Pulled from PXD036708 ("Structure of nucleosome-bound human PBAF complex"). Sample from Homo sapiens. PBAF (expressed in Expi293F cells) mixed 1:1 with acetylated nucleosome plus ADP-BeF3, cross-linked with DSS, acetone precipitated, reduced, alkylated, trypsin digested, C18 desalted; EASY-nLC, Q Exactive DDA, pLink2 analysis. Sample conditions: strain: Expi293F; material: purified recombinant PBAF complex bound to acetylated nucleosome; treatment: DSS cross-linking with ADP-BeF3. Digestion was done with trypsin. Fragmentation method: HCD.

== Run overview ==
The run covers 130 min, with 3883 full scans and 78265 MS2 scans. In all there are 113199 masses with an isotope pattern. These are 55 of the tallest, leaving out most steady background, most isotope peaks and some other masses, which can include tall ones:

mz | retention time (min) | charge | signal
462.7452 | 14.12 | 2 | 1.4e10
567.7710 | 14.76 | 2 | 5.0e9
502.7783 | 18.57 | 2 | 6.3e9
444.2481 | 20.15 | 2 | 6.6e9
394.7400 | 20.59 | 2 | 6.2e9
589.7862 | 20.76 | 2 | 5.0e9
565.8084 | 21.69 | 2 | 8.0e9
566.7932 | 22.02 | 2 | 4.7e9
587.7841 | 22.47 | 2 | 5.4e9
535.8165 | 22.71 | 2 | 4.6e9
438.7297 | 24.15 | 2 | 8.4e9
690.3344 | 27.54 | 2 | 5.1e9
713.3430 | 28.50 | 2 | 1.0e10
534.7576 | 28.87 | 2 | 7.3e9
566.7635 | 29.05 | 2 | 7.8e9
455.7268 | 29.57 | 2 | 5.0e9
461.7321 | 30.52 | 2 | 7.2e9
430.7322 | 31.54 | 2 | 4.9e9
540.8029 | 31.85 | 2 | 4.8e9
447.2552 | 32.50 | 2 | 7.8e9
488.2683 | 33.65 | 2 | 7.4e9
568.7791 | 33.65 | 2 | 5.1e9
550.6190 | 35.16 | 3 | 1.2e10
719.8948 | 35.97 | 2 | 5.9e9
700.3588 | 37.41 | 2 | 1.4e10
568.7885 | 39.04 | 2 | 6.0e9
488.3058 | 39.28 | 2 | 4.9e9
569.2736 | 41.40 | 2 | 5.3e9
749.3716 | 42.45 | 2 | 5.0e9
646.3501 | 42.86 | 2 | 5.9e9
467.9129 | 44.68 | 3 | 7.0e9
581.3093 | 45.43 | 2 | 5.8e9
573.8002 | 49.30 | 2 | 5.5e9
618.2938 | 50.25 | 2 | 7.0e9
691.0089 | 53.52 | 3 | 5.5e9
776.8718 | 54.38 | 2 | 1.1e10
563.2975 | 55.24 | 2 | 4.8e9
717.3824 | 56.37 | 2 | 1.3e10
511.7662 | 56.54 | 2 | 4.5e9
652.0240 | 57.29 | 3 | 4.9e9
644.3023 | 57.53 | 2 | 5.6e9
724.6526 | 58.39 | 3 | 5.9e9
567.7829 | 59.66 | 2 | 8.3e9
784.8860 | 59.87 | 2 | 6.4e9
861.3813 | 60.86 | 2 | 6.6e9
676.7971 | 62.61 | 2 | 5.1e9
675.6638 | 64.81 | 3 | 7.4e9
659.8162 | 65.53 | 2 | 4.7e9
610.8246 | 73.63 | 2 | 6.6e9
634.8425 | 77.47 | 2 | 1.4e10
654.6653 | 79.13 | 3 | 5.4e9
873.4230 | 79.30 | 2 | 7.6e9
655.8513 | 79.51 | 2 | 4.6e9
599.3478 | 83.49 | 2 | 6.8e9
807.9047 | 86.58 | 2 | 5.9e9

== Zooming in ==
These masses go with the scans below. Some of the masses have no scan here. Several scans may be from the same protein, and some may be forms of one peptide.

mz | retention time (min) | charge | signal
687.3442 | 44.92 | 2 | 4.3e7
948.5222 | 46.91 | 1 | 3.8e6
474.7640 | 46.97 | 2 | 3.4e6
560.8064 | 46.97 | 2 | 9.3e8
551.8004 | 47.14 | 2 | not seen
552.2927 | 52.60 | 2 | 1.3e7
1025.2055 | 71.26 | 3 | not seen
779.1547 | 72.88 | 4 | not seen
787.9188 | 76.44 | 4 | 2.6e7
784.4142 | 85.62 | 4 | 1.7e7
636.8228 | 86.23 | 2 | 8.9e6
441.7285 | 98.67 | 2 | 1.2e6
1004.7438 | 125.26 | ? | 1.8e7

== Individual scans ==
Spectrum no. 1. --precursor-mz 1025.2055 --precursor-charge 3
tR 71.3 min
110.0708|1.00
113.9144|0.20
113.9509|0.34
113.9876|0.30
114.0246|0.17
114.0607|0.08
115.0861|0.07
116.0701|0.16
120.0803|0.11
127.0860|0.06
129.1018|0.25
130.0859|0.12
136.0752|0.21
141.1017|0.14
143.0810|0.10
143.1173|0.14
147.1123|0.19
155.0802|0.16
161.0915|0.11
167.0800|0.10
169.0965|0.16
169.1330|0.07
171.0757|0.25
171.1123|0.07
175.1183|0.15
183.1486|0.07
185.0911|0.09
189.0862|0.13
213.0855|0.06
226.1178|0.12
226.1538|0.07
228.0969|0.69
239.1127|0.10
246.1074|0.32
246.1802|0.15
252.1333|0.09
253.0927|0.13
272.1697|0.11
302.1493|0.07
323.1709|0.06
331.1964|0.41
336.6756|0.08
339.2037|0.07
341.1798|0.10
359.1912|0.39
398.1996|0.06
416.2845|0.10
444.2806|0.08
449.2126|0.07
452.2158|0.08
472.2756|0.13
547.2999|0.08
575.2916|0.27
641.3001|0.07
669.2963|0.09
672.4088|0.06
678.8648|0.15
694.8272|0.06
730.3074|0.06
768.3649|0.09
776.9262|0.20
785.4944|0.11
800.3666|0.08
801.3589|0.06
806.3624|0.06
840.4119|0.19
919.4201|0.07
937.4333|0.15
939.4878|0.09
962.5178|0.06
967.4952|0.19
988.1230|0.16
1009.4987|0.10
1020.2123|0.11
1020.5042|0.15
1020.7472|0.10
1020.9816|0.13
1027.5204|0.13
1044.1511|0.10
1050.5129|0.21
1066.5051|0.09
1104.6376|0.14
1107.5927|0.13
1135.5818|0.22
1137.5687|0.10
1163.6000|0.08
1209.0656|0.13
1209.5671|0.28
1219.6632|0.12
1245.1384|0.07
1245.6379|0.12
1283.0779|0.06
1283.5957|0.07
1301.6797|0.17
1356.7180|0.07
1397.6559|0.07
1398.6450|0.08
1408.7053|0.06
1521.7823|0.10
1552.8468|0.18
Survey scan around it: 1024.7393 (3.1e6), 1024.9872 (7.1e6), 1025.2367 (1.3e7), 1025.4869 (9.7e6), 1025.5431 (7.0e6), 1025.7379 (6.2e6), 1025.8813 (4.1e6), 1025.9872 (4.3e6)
Interpretation: STGLILD[Dehydrated]SGATHTTAIPVHDGYVLQQGIVK, 20%; alternatively STGLILDSGAT[Dehydrated]HTTAIPVHDGYVLQQGIVK, 20%; alternatively STGLILDSGATHT[Dehydrated]TAIPVHDGYVLQQGIVK, 15%; alternatively STGLILDSGATHTT[Dehydrated]AIPVHDGYVLQQGIVK, 15%; alternatively anything else, 30%
Source protein: Actin-like protein 6A (ACTL6A, O96019), if the peptide is right
Labelled peaks for the first candidate:
* 110.0708 = Imm-H
* 129.1018 = y1-H2O
* 130.0859 = y1-NH3
* 136.0752 = Imm-Y
* 147.1123 = y1
* 161.0915 = a2
* 171.0757 = b2-H2O
* 189.0862 = b2
* 228.0969 = b3-H2O
* 246.1074 = b3
* 246.1802 = y2
* 331.1964 = a4
* 341.1798 = b4-H2O
* 359.1912 = b4
* 416.2845 = y4
* 444.2806 = a5
* 449.2126 = int. PVHD
* 472.2756 = b5
* 669.2963 = int. PVHDGY
* 678.8648 = y12 2+
* 776.9262 = y14 2+
* 962.5178 = y28 3+
* 1104.6376 = y10
* 1219.6632 = y11
* 1245.1384 = y24 2+
* 1245.6379 = y24 2+ M+1
* 1301.6797 = y25 2+
* 1356.7180 = y12
* 1408.7053 = b15
* 1521.7823 = b16
* 1552.8468 = y14

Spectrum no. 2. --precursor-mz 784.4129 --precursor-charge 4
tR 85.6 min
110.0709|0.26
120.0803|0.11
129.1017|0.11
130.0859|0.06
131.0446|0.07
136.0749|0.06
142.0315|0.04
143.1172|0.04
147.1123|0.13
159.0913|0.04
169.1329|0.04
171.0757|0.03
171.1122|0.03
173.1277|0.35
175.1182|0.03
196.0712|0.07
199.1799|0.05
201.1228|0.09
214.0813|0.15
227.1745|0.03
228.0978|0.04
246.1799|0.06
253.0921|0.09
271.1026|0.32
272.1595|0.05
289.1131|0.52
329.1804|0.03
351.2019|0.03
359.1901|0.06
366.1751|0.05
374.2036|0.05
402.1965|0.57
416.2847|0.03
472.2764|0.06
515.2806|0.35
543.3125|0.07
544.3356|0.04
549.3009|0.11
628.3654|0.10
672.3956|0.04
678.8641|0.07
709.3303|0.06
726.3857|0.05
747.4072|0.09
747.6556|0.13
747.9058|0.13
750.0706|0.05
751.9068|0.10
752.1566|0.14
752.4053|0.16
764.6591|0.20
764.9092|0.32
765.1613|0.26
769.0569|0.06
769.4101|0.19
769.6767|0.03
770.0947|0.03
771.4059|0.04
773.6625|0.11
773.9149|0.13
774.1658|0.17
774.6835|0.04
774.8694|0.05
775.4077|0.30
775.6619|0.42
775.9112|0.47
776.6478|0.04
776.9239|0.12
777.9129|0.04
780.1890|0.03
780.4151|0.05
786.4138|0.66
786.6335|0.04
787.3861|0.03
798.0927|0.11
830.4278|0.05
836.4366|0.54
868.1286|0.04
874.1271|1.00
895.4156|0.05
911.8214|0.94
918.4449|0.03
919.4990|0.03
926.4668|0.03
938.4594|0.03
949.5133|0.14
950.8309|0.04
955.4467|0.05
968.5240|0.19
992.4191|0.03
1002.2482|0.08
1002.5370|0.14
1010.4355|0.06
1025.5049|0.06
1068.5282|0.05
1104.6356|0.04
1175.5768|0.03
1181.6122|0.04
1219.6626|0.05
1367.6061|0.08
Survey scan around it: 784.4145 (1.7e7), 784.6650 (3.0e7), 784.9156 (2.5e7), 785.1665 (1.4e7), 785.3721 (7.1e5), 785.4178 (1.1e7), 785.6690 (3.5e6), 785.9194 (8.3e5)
Interpretation: [Carbamyl]-STGLILDSGATHTTAIPVHDGYVLQQGIVK, 90%
Source protein: Actin-like protein 6A (ACTL6A, O96019)
Labelled peaks:
* 110.0709 = Imm-H
* 129.1017 = y1-H2O
* 130.0859 = y1-NH3
* 131.0446 = b1
* 136.0749 = Imm-Y
* 143.1172 = int. GL-CO
* 147.1123 = y1
* 171.1122 = int. GL
* 199.1799 = int. LI-CO
* 214.0813 = b2-H2O
* 227.1745 = int. LI
* 246.1799 = y2
* 253.0921 = int. HD
* 271.1026 = b3-H2O
* 272.1595 = int. TGL
* 289.1131 = b3
* 374.2036 = a4
* 402.1965 = b4
* 416.2847 = y4
* 515.2806 = b5
* 628.3654 = b6
* 672.3956 = y6
* 678.8641 = y12 2+
* 726.3857 = y20 3+
* 750.0706 = y21 3+
* 751.9068 = y29 4+
* 752.1566 = y29 4+ M+1
* 752.4053 = y29 4+ M+2
* 776.9239 = y14 2+
* 798.0927 = y23 3+
* 830.4278 = b8
* 836.4366 = y24 3+
* 874.1271 = y25 3+
* 911.8214 = y26 3+
* 949.5133 = y27 3+
* 968.5240 = y28 3+
* 1104.6356 = y10
* 1175.5768 = b23 2+
* 1219.6626 = y11

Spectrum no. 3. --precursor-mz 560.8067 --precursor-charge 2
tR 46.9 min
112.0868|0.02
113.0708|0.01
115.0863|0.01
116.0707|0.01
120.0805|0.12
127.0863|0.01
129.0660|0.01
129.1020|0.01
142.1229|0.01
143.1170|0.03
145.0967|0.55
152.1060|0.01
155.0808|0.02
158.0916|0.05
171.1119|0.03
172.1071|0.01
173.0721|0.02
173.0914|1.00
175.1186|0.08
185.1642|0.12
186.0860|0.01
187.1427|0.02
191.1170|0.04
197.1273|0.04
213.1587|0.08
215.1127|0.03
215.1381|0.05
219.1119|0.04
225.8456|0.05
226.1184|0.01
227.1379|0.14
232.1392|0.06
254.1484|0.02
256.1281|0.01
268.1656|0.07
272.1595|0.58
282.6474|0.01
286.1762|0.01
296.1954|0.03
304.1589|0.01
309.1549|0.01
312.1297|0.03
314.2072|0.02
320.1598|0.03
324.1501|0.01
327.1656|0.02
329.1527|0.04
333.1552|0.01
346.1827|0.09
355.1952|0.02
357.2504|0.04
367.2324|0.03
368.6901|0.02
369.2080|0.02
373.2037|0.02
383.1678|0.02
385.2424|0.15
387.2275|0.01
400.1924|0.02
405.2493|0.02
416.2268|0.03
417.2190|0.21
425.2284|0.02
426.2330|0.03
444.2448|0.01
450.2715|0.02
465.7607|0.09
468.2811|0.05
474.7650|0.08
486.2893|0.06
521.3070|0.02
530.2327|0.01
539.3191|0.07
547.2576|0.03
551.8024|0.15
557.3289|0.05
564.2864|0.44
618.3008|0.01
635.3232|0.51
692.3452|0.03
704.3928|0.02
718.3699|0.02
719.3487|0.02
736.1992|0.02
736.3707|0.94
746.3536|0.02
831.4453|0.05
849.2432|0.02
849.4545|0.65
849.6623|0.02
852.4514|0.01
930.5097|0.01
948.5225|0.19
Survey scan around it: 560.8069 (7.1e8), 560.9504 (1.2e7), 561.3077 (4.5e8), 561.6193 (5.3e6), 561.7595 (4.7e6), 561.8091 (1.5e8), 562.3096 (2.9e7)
Interpretation: TAVLTAFANGR, 99%
Source protein: Actin-like protein 6A (ACTL6A, O96019) (or a close relative)
Labelled peaks:
* 112.0868 = Imm-R-NH3
* 120.0805 = Imm-F
* 143.1170 = int. AV-CO
* 145.0967 = a2
* 155.0808 = b2-H2O
* 158.0916 = y1-NH3
* 171.1119 = int. AV
* 173.0914 = b2
* 175.1186 = y1
* 185.1642 = int. VL-CO
* 186.0860 = int. AN
* 187.1427 = int. LT-CO
* 191.1170 = int. AF-CO
* 197.1273 = int. LT-H2O
* 213.1587 = int. VL
* 215.1127 = y2-NH3
* 215.1381 = int. LT
* 219.1119 = int. AF
* 232.1392 = y2
* 254.1484 = b3-H2O
* 268.1656 = int. LTA-H2O
* 272.1595 = b3
* 282.6474 = y5 2+
* 286.1762 = int. LTA
* 296.1954 = int. VLT-H2O
* 314.2072 = int. VLT
* 320.1598 = int. TAF
* 329.1527 = y3-NH3
* 333.1552 = int. FAN
* 346.1827 = y3
* 357.2504 = a4
* 367.2324 = b4-H2O
* 368.6901 = y7 2+
* 385.2424 = b4
* 400.1924 = y4-NH3
* 416.2268 = y8-H2O 2+
* 417.2190 = y4
* 425.2284 = y8 2+
* 465.7607 = y9-H2O 2+
* 468.2811 = b5-H2O
* 474.7650 = y9 2+
* 486.2893 = b5
* 539.3191 = b6-H2O
* 547.2576 = y5-NH3
* 551.8024 = precursor-H2O 2+
* 557.3289 = b6
* 564.2864 = y5
* 618.3008 = y6-NH3
* 635.3232 = y6
* 704.3928 = b7
* 719.3487 = y7-NH3
* 736.3707 = y7
* 831.4453 = y8-H2O
* 849.4545 = y8
* 930.5097 = y9-H2O
* 948.5225 = y9

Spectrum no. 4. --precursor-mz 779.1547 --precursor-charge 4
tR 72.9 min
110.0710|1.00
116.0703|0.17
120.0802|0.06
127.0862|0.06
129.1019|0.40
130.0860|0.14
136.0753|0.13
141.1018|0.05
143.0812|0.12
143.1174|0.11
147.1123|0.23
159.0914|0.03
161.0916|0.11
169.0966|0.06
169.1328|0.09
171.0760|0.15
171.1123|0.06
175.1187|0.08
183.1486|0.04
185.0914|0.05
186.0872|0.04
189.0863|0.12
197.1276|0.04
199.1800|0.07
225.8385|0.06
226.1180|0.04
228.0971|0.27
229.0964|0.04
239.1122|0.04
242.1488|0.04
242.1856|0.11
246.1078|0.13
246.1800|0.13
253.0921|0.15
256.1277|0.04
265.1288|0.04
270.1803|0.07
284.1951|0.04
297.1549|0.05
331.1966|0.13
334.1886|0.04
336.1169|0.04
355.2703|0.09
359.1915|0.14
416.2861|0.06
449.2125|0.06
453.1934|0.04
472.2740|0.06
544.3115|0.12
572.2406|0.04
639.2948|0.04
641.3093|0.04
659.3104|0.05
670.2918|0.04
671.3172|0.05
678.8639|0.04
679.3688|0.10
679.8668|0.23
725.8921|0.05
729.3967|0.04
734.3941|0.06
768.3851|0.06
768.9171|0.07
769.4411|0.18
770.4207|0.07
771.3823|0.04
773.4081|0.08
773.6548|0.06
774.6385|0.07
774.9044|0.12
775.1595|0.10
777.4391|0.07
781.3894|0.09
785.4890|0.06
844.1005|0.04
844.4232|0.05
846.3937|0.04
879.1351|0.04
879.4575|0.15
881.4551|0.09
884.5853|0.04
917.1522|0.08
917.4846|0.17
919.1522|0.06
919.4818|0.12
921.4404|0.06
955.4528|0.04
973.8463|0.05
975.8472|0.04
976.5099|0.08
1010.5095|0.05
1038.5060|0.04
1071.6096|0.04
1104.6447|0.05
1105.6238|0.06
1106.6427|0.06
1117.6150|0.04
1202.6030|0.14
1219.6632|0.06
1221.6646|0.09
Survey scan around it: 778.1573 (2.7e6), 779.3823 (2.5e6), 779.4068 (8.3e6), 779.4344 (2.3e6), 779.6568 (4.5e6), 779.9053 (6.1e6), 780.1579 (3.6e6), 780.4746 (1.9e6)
Interpretation: STGLILDSGATHTTAIPVHDGYVLQQGIVK, carrying a sodium ion in place of a proton (+21.982 Da) at an undetermined site, 40%; alternatively anything else, 60%
Source protein: Actin-like protein 6A (ACTL6A, O96019), if the peptide is right
Labelled peaks:
* 110.0710 = Imm-H
* 129.1019 = y1-H2O
* 130.0860 = y1-NH3
* 136.0753 = Imm-Y
* 147.1123 = y1
* 161.0916 = a2
* 171.0760 = b2-H2O
* 189.0863 = b2
* 228.0971 = b3-H2O
* 246.1078 = b3
* 246.1800 = y2
* 270.1803 = int. GIV
* 284.1951 = int. GLI
* 331.1966 = a4
* 334.1886 = int. PVH
* 336.1169 = int. DGY
* 359.1915 = b4
* 416.2861 = y4
* 449.2125 = int. PVHD
* 472.2740 = b5
* 544.3115 = y10-NH3 2+
* 678.8639 = y12 2+
* 774.9044 = precursor-NH3 4+
* 775.1595 = precursor-NH3 4+ M+1
* 781.3894 = b16 2+
* 785.4890 = y7
* 879.4575 = b18 2+
* 881.4551 = y25 3+
* 919.1522 = y26 3+
* 919.4818 = y26 3+ M+1
* 975.8472 = y28 3+
* 1010.5095 = a11
* 1038.5060 = b11
* 1104.6447 = y10
* 1219.6632 = y11

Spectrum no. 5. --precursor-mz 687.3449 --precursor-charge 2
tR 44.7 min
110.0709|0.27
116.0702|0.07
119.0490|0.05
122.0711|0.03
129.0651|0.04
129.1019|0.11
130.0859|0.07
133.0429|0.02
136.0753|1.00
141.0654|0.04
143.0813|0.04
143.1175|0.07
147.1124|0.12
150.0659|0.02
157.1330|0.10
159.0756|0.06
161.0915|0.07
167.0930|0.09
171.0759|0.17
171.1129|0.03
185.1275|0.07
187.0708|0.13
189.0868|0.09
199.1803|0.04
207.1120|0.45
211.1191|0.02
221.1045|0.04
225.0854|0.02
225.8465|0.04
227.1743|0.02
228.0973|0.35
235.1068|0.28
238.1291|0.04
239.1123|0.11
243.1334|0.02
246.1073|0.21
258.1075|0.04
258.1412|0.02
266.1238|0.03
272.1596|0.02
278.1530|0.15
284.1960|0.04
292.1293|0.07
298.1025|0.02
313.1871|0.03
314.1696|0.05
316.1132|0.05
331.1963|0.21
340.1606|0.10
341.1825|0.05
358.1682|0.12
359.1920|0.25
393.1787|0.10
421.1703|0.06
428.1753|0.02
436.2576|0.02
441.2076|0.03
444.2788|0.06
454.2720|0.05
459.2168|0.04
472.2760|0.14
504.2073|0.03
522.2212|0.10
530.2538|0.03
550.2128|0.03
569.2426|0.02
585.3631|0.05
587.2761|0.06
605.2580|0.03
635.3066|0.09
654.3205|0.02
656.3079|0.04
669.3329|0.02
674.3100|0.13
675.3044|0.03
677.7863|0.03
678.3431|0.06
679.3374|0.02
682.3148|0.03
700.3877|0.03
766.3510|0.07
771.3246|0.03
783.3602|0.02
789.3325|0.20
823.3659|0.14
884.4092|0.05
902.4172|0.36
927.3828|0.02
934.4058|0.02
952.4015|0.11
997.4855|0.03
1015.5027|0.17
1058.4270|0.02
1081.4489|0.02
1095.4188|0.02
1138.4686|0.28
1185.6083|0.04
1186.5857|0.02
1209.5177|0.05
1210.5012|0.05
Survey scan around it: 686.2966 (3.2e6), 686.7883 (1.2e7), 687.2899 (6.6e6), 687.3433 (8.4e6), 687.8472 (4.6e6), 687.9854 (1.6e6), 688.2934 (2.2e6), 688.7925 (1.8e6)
Interpretation: STGLILDSGATHTT, 99%
Source protein: Actin-like protein 6A (ACTL6A, O96019)
Labelled peaks:
* 110.0709 = Imm-H
* 161.0915 = a2
* 171.0759 = b2-H2O
* 189.0868 = b2
* 228.0973 = b3-H2O
* 246.1073 = b3
* 272.1596 = int. TGL
* 284.1960 = int. GLI
* 331.1963 = a4
* 340.1606 = y3-H2O
* 341.1825 = b4-H2O
* 358.1682 = y3
* 359.1920 = b4
* 441.2076 = y4-H2O
* 444.2788 = a5
* 459.2168 = y4
* 472.2760 = b5
* 530.2538 = y5
* 585.3631 = b6
* 587.2761 = y6
* 674.3100 = y7
* 678.3431 = precursor-H2O 2+
* 700.3877 = b7
* 771.3246 = y8-H2O
* 789.3325 = y8
* 884.4092 = y9-H2O
* 902.4172 = y9
* 997.4855 = y10-H2O
* 1015.5027 = y10
* 1185.6083 = y12

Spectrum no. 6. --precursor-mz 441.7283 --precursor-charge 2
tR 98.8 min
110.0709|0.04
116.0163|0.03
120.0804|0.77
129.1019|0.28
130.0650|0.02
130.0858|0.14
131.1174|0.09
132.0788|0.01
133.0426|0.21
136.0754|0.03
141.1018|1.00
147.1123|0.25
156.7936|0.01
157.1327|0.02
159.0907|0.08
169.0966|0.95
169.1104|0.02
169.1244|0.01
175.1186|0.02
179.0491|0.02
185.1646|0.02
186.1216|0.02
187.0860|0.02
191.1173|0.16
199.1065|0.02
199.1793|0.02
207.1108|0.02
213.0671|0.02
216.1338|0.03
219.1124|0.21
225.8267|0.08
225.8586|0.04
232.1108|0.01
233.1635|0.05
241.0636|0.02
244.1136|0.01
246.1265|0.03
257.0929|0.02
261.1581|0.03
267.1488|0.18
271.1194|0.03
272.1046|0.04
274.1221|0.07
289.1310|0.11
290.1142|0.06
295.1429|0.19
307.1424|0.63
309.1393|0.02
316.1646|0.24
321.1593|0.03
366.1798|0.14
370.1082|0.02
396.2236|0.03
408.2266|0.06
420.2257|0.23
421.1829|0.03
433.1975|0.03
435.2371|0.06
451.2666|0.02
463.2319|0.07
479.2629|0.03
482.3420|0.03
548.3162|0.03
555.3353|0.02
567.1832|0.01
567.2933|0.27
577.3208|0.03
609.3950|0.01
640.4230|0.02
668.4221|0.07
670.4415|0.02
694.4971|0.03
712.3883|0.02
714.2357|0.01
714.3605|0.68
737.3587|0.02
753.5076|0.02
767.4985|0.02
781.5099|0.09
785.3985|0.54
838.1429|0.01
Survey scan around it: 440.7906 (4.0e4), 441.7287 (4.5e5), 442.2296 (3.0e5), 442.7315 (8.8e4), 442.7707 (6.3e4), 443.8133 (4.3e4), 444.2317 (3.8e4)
Interpretation: PAFFLC[Carbamidomethyl]K, 99%
Source protein: Actin-like protein 6A (ACTL6A, O96019) (or a close relative)
Labelled peaks:
* 120.0804 = Imm-F
* 129.1019 = y1-H2O
* 130.0858 = y1-NH3
* 133.0426 = Imm-C(cam)
* 141.1018 = a2
* 147.1123 = y1
* 169.0966 = b2
* 191.1173 = int. AF-CO
* 219.1124 = int. AF
* 233.1635 = int. FL-CO
* 246.1265 = int. LC[Carbamidomethyl]-CO
* 261.1581 = int. FL
* 267.1488 = int. FF-CO
* 274.1221 = int. LC[Carbamidomethyl]
* 289.1310 = y2-H2O
* 290.1142 = y2-NH3
* 295.1429 = int. FF
* 307.1424 = y2
* 316.1646 = b3
* 366.1798 = int. AFF
* 408.2266 = int. FFL
* 420.2257 = y3
* 435.2371 = a4
* 463.2319 = b4
* 479.2629 = int. AFFL
* 567.2933 = y4
* 714.3605 = y5
* 785.3985 = y6

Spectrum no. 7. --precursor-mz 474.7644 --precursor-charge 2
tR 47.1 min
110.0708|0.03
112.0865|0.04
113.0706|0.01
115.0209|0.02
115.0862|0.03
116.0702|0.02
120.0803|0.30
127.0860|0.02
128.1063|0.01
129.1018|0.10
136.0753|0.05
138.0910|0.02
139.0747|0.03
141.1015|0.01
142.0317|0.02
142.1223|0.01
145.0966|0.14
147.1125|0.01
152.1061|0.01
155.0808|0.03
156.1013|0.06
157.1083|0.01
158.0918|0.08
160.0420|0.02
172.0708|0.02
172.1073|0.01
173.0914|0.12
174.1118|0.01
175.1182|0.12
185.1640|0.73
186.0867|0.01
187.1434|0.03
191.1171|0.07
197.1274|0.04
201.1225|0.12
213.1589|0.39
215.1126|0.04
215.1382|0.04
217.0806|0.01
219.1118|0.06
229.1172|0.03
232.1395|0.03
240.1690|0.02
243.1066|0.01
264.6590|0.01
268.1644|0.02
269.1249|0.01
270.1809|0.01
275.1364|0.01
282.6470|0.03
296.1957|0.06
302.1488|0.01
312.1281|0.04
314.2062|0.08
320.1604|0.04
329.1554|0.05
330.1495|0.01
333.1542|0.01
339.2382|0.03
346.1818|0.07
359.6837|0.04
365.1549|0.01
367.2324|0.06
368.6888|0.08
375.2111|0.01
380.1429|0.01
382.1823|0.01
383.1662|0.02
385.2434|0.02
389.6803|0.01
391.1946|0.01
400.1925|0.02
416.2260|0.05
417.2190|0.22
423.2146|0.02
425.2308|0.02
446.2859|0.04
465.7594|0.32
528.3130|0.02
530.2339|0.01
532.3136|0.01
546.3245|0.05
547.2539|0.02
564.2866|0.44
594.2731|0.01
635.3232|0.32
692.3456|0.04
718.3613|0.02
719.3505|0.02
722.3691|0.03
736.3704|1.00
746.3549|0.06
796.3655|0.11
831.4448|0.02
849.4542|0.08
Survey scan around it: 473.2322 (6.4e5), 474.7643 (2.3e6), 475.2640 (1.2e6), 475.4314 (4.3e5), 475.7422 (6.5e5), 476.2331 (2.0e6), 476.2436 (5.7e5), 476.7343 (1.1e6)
Against scan 3, this peptide measures about 172.08 Da lighter. The two peak together, so the shorter may have broken off the longer in the ion source. Recurring here: that scan's y4, y5, y5 2+, y6, y7, y7 2+, y8 and y8 2+. Moved by the same mass: scan 3's b4 to 213.1589 (b2 here), b5 to 314.2062 (b3 here), b6 to 385.2434 (b4 here), b7 to 532.3136 (b5 here).
Interpretation: VLTAFANGR, 99%
Source protein: Actin-like protein 6A (ACTL6A, O96019) (or a close relative)
Labelled peaks:
* 112.0865 = Imm-R-NH3
* 120.0803 = Imm-F
* 145.0966 = int. TA-CO
* 155.0808 = int. TA-H2O
* 157.1083 = y1-H2O
* 158.0918 = y1-NH3
* 172.0708 = int. NG
* 173.0914 = int. TA
* 175.1182 = y1
* 185.1640 = a2
* 186.0867 = int. AN
* 187.1434 = int. LT-CO
* 191.1171 = int. AF-CO
* 197.1274 = int. LT-H2O
* 213.1589 = b2
* 215.1126 = y2-NH3
* 215.1382 = int. LT
* 219.1118 = int. AF
* 232.1395 = y2
* 243.1066 = int. ANG
* 282.6470 = y5 2+
* 296.1957 = b3-H2O
* 302.1488 = int. TAF-H2O
* 314.2062 = b3
* 320.1604 = int. TAF
* 329.1554 = y3-NH3
* 333.1542 = int. FAN
* 346.1818 = y3
* 359.6837 = y7-H2O 2+
* 367.2324 = b4-H2O
* 368.6888 = y7 2+
* 385.2434 = b4
* 391.1946 = int. TAFA
* 400.1925 = y4-NH3
* 416.2260 = y8-H2O 2+
* 417.2190 = y4
* 425.2308 = y8 2+
* 465.7594 = precursor-H2O 2+
* 532.3136 = b5
* 564.2866 = y5
* 635.3232 = y6
* 718.3613 = y7-H2O
* 719.3505 = y7-NH3
* 736.3704 = y7
* 831.4448 = y8-H2O
* 849.4542 = y8

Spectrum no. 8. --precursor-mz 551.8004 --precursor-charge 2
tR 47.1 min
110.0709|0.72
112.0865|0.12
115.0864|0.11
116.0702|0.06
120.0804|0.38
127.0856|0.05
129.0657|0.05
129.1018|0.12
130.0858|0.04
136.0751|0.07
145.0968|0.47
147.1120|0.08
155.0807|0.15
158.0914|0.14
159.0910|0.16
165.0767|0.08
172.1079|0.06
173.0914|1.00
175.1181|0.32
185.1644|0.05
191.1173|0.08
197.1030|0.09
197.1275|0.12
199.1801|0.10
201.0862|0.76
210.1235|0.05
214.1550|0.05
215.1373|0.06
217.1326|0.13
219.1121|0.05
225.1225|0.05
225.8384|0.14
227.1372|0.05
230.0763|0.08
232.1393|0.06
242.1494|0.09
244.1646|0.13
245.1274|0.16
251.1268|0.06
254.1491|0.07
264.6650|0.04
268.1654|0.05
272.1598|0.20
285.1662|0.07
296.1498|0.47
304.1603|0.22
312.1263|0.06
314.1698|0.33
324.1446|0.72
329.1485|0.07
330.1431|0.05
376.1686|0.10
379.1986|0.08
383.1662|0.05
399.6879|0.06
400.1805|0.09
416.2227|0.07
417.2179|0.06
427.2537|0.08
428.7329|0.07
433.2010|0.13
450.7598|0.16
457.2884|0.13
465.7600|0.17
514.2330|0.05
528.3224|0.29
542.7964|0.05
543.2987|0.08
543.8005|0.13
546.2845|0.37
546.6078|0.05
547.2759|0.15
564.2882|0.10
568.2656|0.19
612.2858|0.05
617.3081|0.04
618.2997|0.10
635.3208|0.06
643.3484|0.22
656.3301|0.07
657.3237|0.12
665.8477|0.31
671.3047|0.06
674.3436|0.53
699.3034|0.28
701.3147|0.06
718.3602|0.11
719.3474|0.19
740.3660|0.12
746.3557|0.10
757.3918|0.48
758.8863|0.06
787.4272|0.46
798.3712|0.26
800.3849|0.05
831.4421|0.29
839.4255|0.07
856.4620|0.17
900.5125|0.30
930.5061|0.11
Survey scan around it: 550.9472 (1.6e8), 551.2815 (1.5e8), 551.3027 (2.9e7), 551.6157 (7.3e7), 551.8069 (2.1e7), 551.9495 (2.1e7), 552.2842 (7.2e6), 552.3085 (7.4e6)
Against scan 3, the neutral mass is about 18.01 Da lighter. Recurring here: that scan's b2, b3, y1, y2, y4, y5 and y6. Moved by the same mass, divided by the ion's charge: scan 3's y7 to 718.3602, y8 to 831.4421, y8 2+ to 416.2227, y9 to 930.5061, y9 2+ to 465.7600.
Interpretation: TAVLT[Dehydrated]AFANGR, 85%; alternatively anything else, 15%
Source protein: Actin-like protein 6A (ACTL6A, O96019) (or a close relative)
Labelled peaks:
* 112.0865 = Imm-R-NH3
* 120.0804 = Imm-F
* 145.0968 = a2
* 155.0807 = b2-H2O
* 158.0914 = y1-NH3
* 173.0914 = b2
* 175.1181 = y1
* 232.1393 = y2
* 244.1646 = a3
* 254.1491 = b3-H2O
* 268.1654 = int. LT[Dehydrated]A
* 272.1598 = b3
* 416.2227 = y8 2+
* 417.2179 = y4
* 465.7600 = y9 2+
* 542.7964 = precursor-H2O 2+
* 564.2882 = y5
* 618.2997 = y6-NH3
* 635.3208 = y6
* 718.3602 = y7
* 831.4421 = y8
* 930.5061 = y9

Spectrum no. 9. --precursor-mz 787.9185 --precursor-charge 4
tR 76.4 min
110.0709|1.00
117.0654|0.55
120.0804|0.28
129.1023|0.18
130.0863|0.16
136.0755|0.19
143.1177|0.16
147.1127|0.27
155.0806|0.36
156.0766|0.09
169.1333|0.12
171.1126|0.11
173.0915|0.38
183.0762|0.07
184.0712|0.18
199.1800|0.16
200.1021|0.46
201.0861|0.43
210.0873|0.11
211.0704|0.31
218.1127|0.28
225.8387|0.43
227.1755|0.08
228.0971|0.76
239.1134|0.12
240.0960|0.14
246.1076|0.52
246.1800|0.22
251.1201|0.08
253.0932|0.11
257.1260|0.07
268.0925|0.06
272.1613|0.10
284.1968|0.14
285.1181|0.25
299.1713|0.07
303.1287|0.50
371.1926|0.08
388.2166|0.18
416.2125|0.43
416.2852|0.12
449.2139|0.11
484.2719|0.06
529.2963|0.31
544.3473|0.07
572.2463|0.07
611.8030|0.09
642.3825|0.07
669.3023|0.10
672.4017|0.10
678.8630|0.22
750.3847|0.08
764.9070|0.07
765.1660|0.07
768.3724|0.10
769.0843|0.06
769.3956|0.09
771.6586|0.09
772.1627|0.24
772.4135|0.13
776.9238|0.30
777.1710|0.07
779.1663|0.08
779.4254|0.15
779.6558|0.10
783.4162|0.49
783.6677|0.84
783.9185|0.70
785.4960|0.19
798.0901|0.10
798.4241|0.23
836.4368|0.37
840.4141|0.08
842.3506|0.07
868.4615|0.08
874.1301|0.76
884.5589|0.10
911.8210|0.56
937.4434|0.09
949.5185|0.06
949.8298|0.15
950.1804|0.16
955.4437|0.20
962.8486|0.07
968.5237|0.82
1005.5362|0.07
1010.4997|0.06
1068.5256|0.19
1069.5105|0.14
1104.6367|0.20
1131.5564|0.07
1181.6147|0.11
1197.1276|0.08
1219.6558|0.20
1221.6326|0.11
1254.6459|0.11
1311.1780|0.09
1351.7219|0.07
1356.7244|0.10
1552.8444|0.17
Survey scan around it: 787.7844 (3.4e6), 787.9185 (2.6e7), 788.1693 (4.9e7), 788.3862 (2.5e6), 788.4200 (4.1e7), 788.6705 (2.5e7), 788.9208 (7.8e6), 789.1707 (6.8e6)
Compared with scan 2, this peptide measures about 14.02 Da heavier. Shared peaks include that scan's y12 2+, y14 2+, y23 3+, y24 3+, y25 3+, y26 3+, y27 3+ and y28 3+. Moved by the same mass: scan 2's b3 to 303.1287, b4 to 416.2125, b5 to 529.2963, b6 to 642.3825.
Interpretation: [Carbamidomethyl]-STGLILDSGATHTTAIPVHDGYVLQQGIVK, 75%; alternatively anything else, 25%
Source protein: Actin-like protein 6A (ACTL6A, O96019), if the peptide is right
Labelled peaks:
* 110.0709 = Imm-H
* 117.0654 = a1
* 129.1023 = y1-H2O
* 130.0863 = y1-NH3
* 136.0755 = Imm-Y
* 143.1177 = int. GL-CO
* 147.1127 = y1
* 155.0806 = int. AT-H2O
* 171.1126 = int. GL
* 173.0915 = int. AT
* 199.1800 = int. LI-CO
* 218.1127 = a2
* 227.1755 = int. LI
* 228.0971 = b2-H2O
* 239.1134 = int. TH
* 246.1076 = b2
* 246.1800 = y2
* 253.0932 = int. HD
* 257.1260 = int. QQ
* 272.1613 = int. TGL
* 284.1968 = int. GLI
* 285.1181 = b3-H2O
* 299.1713 = int. QGI
* 303.1287 = b3
* 388.2166 = a4
* 416.2125 = b4
* 416.2852 = y4
* 449.2139 = int. PVHD
* 529.2963 = b5
* 544.3473 = y5
* 642.3825 = b6
* 669.3023 = int. PVHDGY
* 672.4017 = y6
* 678.8630 = y12 2+
* 769.0843 = y22 3+
* 776.9238 = y14 2+
* 783.4162 = precursor-H2O 4+
* 783.6677 = precursor-NH3 4+
* 783.9185 = precursor-NH3 4+ M+1
* 785.4960 = y7
* 798.0901 = y23 3+
* 798.4241 = y23 3+ M+1
* 836.4368 = y24 3+
* 874.1301 = y25 3+
* 884.5589 = y8
* 911.8210 = y26 3+
* 949.5185 = y27 3+
* 968.5237 = y28 3+
* 1104.6367 = y10
* 1219.6558 = y11
* 1356.7244 = y12
* 1552.8444 = y14

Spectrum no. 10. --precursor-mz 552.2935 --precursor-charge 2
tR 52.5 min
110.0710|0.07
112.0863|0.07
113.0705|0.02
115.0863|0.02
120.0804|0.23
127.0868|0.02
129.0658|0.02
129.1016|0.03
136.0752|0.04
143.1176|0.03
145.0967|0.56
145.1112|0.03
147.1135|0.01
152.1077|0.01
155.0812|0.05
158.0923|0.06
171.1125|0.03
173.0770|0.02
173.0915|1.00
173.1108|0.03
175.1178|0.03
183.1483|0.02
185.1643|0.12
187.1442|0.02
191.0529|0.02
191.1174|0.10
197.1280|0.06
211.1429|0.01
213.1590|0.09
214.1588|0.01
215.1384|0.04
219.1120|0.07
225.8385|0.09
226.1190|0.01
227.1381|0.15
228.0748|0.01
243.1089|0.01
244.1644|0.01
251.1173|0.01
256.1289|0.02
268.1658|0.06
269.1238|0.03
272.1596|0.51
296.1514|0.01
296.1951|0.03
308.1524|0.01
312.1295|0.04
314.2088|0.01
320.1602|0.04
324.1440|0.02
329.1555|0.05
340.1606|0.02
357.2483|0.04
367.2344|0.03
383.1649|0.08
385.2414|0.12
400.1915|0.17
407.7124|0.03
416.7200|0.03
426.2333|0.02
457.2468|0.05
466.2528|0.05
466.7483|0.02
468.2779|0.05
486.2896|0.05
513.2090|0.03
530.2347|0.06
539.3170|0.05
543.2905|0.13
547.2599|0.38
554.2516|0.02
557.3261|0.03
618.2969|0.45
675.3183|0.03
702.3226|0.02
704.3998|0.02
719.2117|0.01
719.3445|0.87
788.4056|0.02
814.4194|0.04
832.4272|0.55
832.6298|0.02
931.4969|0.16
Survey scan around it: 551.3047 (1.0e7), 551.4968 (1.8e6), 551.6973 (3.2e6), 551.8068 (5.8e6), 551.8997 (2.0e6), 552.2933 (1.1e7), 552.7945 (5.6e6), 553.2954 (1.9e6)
Compared with scan 3, this peptide measures about 17.03 Da lighter. The peaks in common include that scan's b2, b3, b4, b5, b6, b7 and y1. Shifted by that mass: scan 3's y3 to 329.1555, y4 to 400.1915, y5 to 547.2599, y6 to 618.2969, y7 to 719.3445.
Interpretation: TAVLTAFAN[Ammonia-loss]GR, 70%; alternatively anything else, 30%
Source protein: Actin-like protein 6A (ACTL6A, O96019) (or a close relative), if the peptide is right
Labelled peaks:
* 112.0863 = Imm-R-NH3
* 120.0804 = Imm-F
* 143.1176 = int. AV-CO
* 145.0967 = a2
* 155.0812 = b2-H2O
* 158.0923 = y1-NH3
* 171.1125 = int. AV
* 173.0915 = b2
* 175.1178 = y1
* 185.1643 = int. VL-CO
* 187.1442 = int. LT-CO
* 191.1174 = int. AF-CO
* 197.1280 = int. LT-H2O
* 213.1590 = int. VL
* 215.1384 = int. LT
* 219.1120 = int. AF
* 244.1644 = a3
* 272.1596 = b3
* 296.1951 = int. VLT-H2O
* 312.1295 = y3-NH3
* 314.2088 = int. VLT
* 320.1602 = int. TAF
* 329.1555 = y3
* 357.2483 = a4
* 367.2344 = b4-H2O
* 383.1649 = y4-NH3
* 385.2414 = b4
* 400.1915 = y4
* 407.7124 = y8-H2O 2+
* 416.7200 = y8 2+
* 457.2468 = y9-H2O 2+
* 466.2528 = y9 2+
* 468.2779 = b5-H2O
* 486.2896 = b5
* 530.2347 = y5-NH3
* 539.3170 = b6-H2O
* 543.2905 = precursor-H2O 2+
* 547.2599 = y5
* 557.3261 = b6
* 618.2969 = y6
* 702.3226 = y7-NH3
* 704.3998 = b7
* 719.3445 = y7
* 814.4194 = y8-H2O
* 832.4272 = y8
* 931.4969 = y9

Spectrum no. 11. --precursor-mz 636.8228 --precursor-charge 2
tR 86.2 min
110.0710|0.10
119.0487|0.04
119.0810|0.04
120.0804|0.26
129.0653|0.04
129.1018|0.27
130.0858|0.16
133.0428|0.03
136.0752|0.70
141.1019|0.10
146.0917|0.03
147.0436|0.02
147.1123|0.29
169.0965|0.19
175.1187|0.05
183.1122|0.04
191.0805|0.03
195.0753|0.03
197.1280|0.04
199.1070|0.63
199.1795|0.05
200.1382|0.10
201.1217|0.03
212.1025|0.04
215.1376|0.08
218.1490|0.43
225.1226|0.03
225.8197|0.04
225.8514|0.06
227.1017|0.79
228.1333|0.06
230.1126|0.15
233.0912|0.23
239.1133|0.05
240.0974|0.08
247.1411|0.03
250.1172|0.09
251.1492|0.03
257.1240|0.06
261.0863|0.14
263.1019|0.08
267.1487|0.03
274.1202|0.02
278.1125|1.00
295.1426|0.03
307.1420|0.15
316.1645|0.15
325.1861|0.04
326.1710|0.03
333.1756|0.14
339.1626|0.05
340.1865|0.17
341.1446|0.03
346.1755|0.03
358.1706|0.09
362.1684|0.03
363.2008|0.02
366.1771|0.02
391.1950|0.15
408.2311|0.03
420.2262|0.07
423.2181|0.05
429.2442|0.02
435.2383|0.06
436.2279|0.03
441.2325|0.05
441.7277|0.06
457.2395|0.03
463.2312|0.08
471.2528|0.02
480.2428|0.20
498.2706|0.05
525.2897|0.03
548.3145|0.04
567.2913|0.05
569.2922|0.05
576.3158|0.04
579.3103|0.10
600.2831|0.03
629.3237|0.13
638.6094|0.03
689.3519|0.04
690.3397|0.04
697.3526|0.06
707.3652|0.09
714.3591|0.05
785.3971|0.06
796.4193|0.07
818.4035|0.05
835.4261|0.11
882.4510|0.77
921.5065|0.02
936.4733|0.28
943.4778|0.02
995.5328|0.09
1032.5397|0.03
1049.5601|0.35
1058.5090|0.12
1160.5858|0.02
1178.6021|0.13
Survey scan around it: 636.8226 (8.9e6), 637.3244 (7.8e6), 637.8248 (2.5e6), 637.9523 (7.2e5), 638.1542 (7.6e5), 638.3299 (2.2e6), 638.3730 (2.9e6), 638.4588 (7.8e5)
Relative to scan 6, the neutral mass is about 390.19 Da heavier. Recurring here: that scan's y1, y2, y3, y4, y5 and y6.
Interpretation: YNIPAFFLC[Carbamidomethyl]K, 99%
Source protein: Actin-like protein 6A (ACTL6A, O96019) (or a close relative)
Labelled peaks:
* 120.0804 = Imm-F
* 129.1018 = y1-H2O
* 130.0858 = y1-NH3
* 133.0428 = Imm-C(cam)
* 136.0752 = Imm-Y
* 147.1123 = y1
* 250.1172 = a2
* 261.0863 = b2-NH3
* 278.1125 = b2
* 307.1420 = y2
* 316.1645 = int. PAF
* 325.1861 = int. NIP
* 363.2008 = a3
* 366.1771 = int. AFF
* 391.1950 = b3
* 420.2262 = y3
* 429.2442 = int. IPAF
* 441.7277 = y7 2+
* 463.2312 = int. PAFF
* 498.2706 = y8 2+
* 567.2913 = y4
* 576.3158 = int. PAFFL
* 714.3591 = y5
* 785.3971 = y6
* 882.4510 = y7
* 995.5328 = y8

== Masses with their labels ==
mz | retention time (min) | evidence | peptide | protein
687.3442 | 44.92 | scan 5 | STGLILDSGATHTT | ACTL6A
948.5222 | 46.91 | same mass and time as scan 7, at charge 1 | VLTAFANGR | ACTL6A (or a close relative)
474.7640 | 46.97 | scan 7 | VLTAFANGR | ACTL6A (or a close relative)
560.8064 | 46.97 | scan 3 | TAVLTAFANGR | ACTL6A (or a close relative)
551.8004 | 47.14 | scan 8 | TAVLT[Dehydrated]AFANGR | ACTL6A (or a close relative)
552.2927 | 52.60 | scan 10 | TAVLTAFAN[Ammonia-loss]GR (uncertain) | ACTL6A (or a close relative), if the peptide is right
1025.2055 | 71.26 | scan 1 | STGLILD[Dehydrated]SGATHTTAIPVHDGYVLQQGIVK (only a guess) | ACTL6A, if the peptide is right
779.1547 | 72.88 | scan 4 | STGLILDSGATHTTAIPVHDGYVLQQGIVK and a sodium ion in place of a proton (+21.982 Da), position not fixed by the fragments (only a guess) | ACTL6A, if the peptide is right
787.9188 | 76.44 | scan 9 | [Carbamidomethyl]-STGLILDSGATHTTAIPVHDGYVLQQGIVK (uncertain) | ACTL6A, if the peptide is right
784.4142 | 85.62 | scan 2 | [Carbamyl]-STGLILDSGATHTTAIPVHDGYVLQQGIVK | ACTL6A
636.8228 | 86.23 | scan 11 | YNIPAFFLC[Carbamidomethyl]K | ACTL6A (or a close relative)
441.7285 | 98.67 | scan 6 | PAFFLC[Carbamidomethyl]K | ACTL6A (or a close relative)
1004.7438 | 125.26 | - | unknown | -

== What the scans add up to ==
- Scans 2, 3, 5, 6, 7, 8 and 11: 6 peptides of Actin-like protein 6A (ACTL6A, O96019). These scans cover residues 144-194 of its 429 residues. 4 of the peptides could also come from a close relative. Scans 1, 4, 9 and 10 may belong here too.